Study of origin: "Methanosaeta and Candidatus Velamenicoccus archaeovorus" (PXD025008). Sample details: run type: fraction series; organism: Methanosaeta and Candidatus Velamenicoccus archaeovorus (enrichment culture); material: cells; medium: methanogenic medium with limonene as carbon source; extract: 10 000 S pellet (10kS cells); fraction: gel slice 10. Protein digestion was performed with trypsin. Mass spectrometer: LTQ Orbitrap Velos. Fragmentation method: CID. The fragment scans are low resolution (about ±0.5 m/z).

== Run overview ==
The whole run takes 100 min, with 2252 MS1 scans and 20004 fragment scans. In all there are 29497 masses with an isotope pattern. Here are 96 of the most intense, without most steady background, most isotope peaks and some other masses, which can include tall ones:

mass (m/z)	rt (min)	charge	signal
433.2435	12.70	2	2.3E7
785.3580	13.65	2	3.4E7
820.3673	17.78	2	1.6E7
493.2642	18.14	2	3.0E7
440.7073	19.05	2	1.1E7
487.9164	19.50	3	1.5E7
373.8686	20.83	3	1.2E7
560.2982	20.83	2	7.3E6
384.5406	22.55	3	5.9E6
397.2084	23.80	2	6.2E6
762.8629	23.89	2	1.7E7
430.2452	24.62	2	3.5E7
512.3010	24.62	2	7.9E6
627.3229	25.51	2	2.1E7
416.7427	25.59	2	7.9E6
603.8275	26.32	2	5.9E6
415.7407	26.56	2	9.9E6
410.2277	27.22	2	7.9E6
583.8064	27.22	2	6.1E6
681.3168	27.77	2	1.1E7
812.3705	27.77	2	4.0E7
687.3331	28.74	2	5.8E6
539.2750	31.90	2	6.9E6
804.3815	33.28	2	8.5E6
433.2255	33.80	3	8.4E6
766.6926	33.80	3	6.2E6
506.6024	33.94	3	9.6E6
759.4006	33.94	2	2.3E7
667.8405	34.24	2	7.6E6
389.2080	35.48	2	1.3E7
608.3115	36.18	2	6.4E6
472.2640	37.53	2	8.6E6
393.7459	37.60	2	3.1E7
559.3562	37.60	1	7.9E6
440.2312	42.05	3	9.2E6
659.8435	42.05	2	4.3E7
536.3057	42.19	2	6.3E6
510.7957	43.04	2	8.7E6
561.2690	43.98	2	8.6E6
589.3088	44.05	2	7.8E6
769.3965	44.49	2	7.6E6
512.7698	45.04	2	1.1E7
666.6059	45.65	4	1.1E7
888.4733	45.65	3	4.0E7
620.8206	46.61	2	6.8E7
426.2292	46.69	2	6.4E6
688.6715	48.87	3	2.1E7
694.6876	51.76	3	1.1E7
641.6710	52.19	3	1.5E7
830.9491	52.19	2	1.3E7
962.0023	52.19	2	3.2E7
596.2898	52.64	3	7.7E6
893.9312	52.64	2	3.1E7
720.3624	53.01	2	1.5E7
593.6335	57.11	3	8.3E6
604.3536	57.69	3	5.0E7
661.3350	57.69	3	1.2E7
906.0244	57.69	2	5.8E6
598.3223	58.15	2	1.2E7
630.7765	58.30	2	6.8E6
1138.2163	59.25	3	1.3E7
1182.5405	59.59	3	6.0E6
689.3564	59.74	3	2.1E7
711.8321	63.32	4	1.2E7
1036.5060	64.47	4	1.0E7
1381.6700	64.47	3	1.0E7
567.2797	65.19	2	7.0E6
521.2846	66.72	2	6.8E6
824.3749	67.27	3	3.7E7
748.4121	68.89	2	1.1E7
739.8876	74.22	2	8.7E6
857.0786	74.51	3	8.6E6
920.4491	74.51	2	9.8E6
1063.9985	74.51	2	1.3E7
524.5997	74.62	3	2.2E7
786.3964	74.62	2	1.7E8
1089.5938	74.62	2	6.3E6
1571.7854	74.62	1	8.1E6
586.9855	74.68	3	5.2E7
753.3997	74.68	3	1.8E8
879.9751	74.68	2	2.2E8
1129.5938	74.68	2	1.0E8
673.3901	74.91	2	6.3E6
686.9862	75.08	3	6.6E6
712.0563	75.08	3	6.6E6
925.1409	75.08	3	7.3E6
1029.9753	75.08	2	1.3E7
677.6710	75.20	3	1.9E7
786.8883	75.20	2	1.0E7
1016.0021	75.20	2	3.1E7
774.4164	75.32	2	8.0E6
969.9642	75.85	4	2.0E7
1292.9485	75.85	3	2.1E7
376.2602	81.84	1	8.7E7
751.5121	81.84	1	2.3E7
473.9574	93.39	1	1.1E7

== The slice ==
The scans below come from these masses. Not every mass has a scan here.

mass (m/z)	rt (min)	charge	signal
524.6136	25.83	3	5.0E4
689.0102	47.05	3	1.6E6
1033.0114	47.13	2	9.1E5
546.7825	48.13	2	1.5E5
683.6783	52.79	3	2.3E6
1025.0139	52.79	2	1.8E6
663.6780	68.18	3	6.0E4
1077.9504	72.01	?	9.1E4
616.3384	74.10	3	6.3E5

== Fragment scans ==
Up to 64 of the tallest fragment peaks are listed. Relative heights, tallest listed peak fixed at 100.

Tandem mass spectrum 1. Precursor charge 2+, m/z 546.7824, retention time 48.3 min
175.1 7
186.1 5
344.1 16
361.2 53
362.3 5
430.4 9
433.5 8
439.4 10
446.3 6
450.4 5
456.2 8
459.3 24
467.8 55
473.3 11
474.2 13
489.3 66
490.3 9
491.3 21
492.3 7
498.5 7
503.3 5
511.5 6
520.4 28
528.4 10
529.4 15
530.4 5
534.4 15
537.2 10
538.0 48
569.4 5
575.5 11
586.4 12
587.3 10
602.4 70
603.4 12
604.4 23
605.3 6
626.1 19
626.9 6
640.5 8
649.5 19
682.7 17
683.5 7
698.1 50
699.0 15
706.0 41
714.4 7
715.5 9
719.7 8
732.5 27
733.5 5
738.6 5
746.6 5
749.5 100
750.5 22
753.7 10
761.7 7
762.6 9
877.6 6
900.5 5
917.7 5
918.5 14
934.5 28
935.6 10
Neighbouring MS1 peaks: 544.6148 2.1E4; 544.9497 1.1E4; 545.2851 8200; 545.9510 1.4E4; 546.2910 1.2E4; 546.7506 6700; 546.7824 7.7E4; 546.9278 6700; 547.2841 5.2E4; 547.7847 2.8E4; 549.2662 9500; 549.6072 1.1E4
Ion assignments:
y1+: 175.1
y2+: 361.2
y3+: 489.3
y4+: 602.4
y5+: 749.5
y6+: 877.6
y6++: 439.4
y7+: 934.5
y7++: 467.8
y8++: 503.3
b4+: 344.1
b5+: 491.3
b6+: 604.4
b7+: 732.5
b8+: 918.5
b5-H2O+: 473.3
b5-NH3+: 474.2
b6-H2O+: 586.4
b7-H2O+: 714.4
b7-NH3+: 715.5
b8-H2O+: 900.5
prec-H2O++: 538.0
y2+ isotope: 362.3
y3+ isotope: 490.3
b5+ isotope: 492.3
y4+ isotope: 603.4
b6+ isotope: 605.3
b7+ isotope: 733.5
y5+ isotope: 750.5
y7+ isotope: 935.6
Suggested sequence: SAGQFLQWR (secure, 99%)

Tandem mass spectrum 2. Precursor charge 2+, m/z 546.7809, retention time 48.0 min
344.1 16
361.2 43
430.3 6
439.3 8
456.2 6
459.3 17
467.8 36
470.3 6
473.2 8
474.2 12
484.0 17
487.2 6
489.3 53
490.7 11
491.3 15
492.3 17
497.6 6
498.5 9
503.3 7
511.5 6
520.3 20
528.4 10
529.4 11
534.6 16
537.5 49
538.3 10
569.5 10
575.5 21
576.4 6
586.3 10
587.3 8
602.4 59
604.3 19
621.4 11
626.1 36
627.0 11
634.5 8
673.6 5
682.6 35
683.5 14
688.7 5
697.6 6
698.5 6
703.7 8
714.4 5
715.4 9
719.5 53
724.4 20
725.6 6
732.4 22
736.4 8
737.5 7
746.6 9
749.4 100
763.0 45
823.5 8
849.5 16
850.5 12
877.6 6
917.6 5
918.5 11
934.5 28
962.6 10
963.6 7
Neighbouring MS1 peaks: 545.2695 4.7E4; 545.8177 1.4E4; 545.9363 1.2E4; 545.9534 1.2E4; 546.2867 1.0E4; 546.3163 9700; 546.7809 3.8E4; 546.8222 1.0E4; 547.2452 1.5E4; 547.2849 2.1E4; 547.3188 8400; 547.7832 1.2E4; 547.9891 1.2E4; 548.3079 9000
The same precursor as scan 1 and at about the same time. Recurring here: scan 1's y3+, y4+, y5+, y6+, y6++, y7+, y7++ and y8++.
Ion assignments:
y2+: 361.2
y3+: 489.3
y4+: 602.4
y5+: 749.4
y6+: 877.6
y6++: 439.3
y7+: 934.5
y7++: 467.8
y8++: 503.3
b4+: 344.1
b5+: 491.3
b6+: 604.3
b7+: 732.4
b8+: 918.5
y7-NH3+: 917.6
b5-H2O+: 473.2
b5-NH3+: 474.2
b6-H2O+: 586.3
b7-H2O+: 714.4
b7-NH3+: 715.4
prec-H2O++: 537.5
Suggested sequence: SAGQFLQWR (secure, 99%)

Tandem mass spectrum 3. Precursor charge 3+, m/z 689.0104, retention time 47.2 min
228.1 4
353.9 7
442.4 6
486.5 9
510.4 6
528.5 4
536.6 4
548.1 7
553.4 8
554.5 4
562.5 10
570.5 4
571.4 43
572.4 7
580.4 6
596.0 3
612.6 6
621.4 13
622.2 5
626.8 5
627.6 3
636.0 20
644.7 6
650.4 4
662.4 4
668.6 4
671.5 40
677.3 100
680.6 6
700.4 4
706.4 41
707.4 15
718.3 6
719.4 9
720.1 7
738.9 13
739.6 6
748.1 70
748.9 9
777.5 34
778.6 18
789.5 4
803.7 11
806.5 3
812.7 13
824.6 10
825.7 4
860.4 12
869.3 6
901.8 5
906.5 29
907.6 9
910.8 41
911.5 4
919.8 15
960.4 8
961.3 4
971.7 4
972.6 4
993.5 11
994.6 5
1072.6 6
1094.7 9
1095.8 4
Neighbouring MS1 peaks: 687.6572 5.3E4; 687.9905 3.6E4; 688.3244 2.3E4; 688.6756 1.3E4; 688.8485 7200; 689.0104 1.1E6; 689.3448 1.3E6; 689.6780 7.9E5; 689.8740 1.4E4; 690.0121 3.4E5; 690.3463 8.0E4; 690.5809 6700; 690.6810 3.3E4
Ion assignments:
y4+: 510.4
y6+: 706.4
y6++: 353.9
y7+: 777.5
y8+: 906.5
y9+: 993.5
y10+: 1094.7
y11++: 621.4
y13++: 719.4
y14++: 748.1
y15++: 812.7
y17++: 919.8
b4+: 442.4
b8+: 824.6
b9+: 971.7
b9++: 486.5
b10+: 1072.6
b11++: 580.4
b13++: 680.6
b18++: 960.4
y14-H2O++: 738.9
y17-H2O++: 910.8
b5-H2O+: 553.4
b8-H2O+: 806.5
b12-H2O++: 636.0
b5+ or b11-H2O++: 571.4
b8+ isotope: 825.7
y8+ isotope: 907.6
y9+ isotope: 994.6
y10+ isotope: 1095.8
Suggested sequence: VQTLEGPVM(+15.99)TSEAPVSFEK (secure, 99%)

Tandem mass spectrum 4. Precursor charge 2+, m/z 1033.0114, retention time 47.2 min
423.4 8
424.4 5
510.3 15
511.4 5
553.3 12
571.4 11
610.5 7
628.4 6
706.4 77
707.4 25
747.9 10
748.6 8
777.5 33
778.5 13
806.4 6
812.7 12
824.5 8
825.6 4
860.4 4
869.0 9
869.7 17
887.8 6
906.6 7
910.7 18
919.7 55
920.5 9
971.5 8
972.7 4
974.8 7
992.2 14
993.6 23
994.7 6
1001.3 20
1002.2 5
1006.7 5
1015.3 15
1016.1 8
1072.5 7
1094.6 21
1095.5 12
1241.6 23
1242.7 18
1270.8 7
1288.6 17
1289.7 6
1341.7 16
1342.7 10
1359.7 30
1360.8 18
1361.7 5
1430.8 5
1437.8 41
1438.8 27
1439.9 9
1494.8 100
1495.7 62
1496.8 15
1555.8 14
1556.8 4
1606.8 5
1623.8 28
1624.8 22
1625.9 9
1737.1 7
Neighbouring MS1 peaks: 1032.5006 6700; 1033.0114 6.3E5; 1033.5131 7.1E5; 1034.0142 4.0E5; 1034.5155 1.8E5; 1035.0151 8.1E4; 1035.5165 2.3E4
The same neutral mass as scan 3, at another charge and at about the same time. The peaks in common include that scan's y6+, y7+, y8+, y9+, y10+, y14++, y15++ and y17++.
Ion assignments:
y3+: 423.4
y4+: 510.3
y6+: 706.4
y7+: 777.5
y8+: 906.6
y9+: 993.6
y10+: 1094.6
y11+: 1241.6
y13+: 1437.8
y14+: 1494.8
y14++: 747.9
y15+: 1623.8
y15++: 812.7
y16++: 869.0
y17++: 919.7
b5+: 571.4
b6+: 628.4
b8+: 824.5
b9+: 971.5
b10+: 1072.5
b12+: 1288.6
b13+: 1359.7
b15+: 1555.8
y15-NH3+: 1606.8
y17-H2O++: 910.7
b5-H2O+: 553.3
b6-H2O+: 610.5
b8-H2O+: 806.4
b12-H2O+: 1270.8
b13-H2O+: 1341.7
y4+ isotope: 511.4
y7+ isotope: 778.5
b8+ isotope: 825.6
b9+ isotope: 972.7
y9+ isotope: 994.7
y10+ isotope: 1095.5
y11+ isotope: 1242.7
b12+ isotope: 1289.7
b13+ isotope: 1360.8
y13+ isotope: 1438.8
y14+ isotope: 1495.7
b15+ isotope: 1556.8
Suggested sequence: VQTLEGPVM(+15.99)TSEAPVSFEK (secure, 99%)

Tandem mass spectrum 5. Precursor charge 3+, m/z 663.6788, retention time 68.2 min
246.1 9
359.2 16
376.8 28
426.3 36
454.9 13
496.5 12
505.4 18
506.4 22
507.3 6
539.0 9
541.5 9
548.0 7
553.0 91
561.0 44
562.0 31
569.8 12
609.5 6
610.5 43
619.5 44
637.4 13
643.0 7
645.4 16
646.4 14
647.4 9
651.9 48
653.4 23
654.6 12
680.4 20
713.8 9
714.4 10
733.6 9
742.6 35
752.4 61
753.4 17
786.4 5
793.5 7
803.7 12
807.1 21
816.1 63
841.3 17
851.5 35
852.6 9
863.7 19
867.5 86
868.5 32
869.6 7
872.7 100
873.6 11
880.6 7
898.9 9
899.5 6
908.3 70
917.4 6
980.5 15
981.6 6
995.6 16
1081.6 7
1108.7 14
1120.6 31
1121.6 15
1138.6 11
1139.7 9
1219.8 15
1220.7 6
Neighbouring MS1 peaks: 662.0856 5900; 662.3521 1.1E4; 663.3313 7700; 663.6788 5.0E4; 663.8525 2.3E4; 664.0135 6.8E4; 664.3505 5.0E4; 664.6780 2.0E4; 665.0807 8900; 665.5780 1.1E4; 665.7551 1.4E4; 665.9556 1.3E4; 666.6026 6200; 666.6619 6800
Ion assignments:
y2+: 246.1
y3+: 359.2
y4+: 506.4
y5+: 637.4
y7+: 867.5
y8+: 980.5
y9+: 1081.6
y9++: 541.5
y10+: 1138.6
y10++: 569.8
y18++: 917.4
b7+: 653.4
b9+: 851.5
b9++: 426.3
b10++: 454.9
b11++: 505.4
b15++: 742.6
b16++: 816.1
b17++: 872.7
b18++: 908.3
b11-H2O++: 496.5
b12-H2O++: 553.0
b15-H2O++: 733.6
b16-H2O++: 807.1
b17-H2O++: 863.7
b8++ or y6++: 376.8
b13-H2O++ or y11-H2O++: 610.5
y11++ or b13++: 619.5
y6+ or b8+: 752.4
y4+ isotope: 507.3
b9+ isotope: 852.6
y8+ isotope: 981.6
y10+ isotope: 1139.7
Suggested sequence: RPGEAAAVVGTLDDMFIAR (secure, 99%)

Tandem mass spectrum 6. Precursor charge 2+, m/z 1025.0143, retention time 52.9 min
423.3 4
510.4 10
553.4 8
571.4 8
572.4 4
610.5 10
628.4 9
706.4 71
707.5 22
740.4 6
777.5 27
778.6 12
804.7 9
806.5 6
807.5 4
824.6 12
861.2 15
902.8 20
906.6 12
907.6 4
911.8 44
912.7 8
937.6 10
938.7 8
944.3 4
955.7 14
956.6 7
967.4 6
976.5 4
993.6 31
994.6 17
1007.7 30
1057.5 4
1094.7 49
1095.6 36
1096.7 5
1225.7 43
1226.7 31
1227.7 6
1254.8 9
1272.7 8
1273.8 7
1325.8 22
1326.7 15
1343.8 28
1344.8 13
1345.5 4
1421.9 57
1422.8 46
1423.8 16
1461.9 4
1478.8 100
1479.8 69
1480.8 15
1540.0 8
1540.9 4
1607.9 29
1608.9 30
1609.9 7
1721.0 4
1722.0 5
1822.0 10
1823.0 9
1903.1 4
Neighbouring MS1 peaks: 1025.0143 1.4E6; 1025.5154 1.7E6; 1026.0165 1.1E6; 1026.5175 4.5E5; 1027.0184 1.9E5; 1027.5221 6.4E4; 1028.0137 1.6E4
Compared with scan 4, the neutral mass is about 15.99 Da lighter. The peaks in common include scan 4's b8+, y3+, y4+, y6+, y7+, y8+, y9+ and y10+. Moved by the same mass: that scan's b9+ to 955.7, b12+ to 1272.7, b13+ to 1343.8, b15+ to 1540.0, y11+ to 1225.7.
Ion assignments:
y3+: 423.3
y4+: 510.4
y6+: 706.4
y7+: 777.5
y8+: 906.6
y9+: 993.6
y10+: 1094.7
y11+: 1225.7
y13+: 1421.9
y14+: 1478.8
y15+: 1607.9
y15++: 804.7
y16+: 1721.0
y16++: 861.2
y17+: 1822.0
y17++: 911.8
b5+: 571.4
b6+: 628.4
b8+: 824.6
b9+: 955.7
b12+: 1272.7
b13+: 1343.8
b15+: 1540.0
b18+: 1903.1
y9-NH3+: 976.5
y14-NH3+: 1461.9
y17-H2O++: 902.8
b5-H2O+: 553.4
b6-H2O+: 610.5
b8-H2O+: 806.5
b9-H2O+: 937.6
b12-H2O+: 1254.8
b13-H2O+: 1325.8
y7+ isotope: 778.6
y8+ isotope: 907.6
b9+ isotope: 956.6
y9+ isotope: 994.6
y10+ isotope: 1095.6
y11+ isotope: 1226.7
b12+ isotope: 1273.8
b13+ isotope: 1344.8
y13+ isotope: 1422.8
y14+ isotope: 1479.8
b15+ isotope: 1540.9
y16+ isotope: 1722.0
y17+ isotope: 1823.0
Suggested sequence: VQTLEGPVMTSEAPVSFEK (secure, 99%)

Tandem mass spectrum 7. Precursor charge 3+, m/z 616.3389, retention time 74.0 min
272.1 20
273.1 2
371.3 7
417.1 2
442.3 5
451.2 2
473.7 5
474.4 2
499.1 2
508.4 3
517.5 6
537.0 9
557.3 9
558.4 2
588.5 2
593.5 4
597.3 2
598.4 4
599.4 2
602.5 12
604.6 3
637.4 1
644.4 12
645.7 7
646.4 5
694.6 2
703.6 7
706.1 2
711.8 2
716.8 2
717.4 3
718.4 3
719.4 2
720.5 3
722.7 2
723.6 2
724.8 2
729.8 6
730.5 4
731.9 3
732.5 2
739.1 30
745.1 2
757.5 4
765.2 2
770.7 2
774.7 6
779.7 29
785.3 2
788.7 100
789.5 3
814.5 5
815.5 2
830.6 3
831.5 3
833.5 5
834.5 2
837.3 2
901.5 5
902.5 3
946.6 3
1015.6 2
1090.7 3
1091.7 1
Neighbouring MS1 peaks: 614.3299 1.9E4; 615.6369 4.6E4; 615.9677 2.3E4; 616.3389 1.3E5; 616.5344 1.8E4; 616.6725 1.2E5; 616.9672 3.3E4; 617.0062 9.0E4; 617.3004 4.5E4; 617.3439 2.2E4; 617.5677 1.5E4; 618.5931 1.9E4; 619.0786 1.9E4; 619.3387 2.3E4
Ion assignments:
y2+: 272.1
y3+: 371.3
y4+: 442.3
y5+: 557.3
y6+: 644.4
y7+: 757.5
y8+: 814.5
y9+: 901.5
b6+: 720.5
b7+: 833.5
b8+: 946.6
b9++: 517.5
b10+: 1090.7
b11++: 602.5
b14++: 739.1
b15++: 788.7
b10-H2O++: 537.0
b15-H2O++: 779.7
y5+ isotope: 558.4
y8+ isotope: 815.5
b7+ isotope: 834.5
y9+ isotope: 902.5
b10+ isotope: 1091.7
Suggested sequence: RVSFTELLSGLSDAVPR (secure, 99%)

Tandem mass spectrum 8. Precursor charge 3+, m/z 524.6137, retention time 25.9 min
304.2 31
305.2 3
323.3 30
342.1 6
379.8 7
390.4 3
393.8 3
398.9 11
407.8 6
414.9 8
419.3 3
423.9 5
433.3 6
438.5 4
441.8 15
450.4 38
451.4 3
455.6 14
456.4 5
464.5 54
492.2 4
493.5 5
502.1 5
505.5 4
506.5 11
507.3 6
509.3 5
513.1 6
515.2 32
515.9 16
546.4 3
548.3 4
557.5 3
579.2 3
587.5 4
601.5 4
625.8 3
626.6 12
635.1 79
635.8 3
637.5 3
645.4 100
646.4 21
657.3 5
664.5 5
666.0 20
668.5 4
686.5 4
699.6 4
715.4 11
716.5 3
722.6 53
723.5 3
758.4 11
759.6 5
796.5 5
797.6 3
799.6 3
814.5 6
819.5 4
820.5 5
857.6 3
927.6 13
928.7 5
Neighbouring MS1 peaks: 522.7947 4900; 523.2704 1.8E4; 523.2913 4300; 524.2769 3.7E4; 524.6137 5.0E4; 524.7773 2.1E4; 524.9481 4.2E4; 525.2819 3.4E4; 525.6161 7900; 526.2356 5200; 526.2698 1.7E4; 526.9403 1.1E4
Ion assignments:
y2+: 304.2
y3+: 419.3
y4+: 548.3
y5+: 645.4
y6+: 758.4
y7+: 857.6
y11++: 666.0
y12++: 722.6
b6+: 715.4
b7+: 814.5
b7++: 407.8
b8+: 927.6
b8++: 464.5
b11++: 635.1
b7-H2O+: 796.5
b7-H2O++: 398.9
b8-H2O++ or b8-NH3++: 455.6
y5+ isotope: 646.4
b6+ isotope: 716.5
y6+ isotope: 759.6
b7-H2O+ isotope: 797.6
b8+ isotope: 928.7
Suggested sequence: KLETDKVIPEDER (secure, 99%)

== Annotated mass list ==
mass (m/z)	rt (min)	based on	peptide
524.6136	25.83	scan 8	KLETDKVIPEDER
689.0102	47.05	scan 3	VQTLEGPVM(+15.99)TSEAPVSFEK
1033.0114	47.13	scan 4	VQTLEGPVM(+15.99)TSEAPVSFEK
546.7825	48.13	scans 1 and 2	SAGQFLQWR
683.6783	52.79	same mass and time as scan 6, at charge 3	VQTLEGPVMTSEAPVSFEK
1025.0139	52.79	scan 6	VQTLEGPVMTSEAPVSFEK
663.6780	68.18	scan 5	RPGEAAAVVGTLDDMFIAR
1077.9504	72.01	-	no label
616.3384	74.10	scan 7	RVSFTELLSGLSDAVPR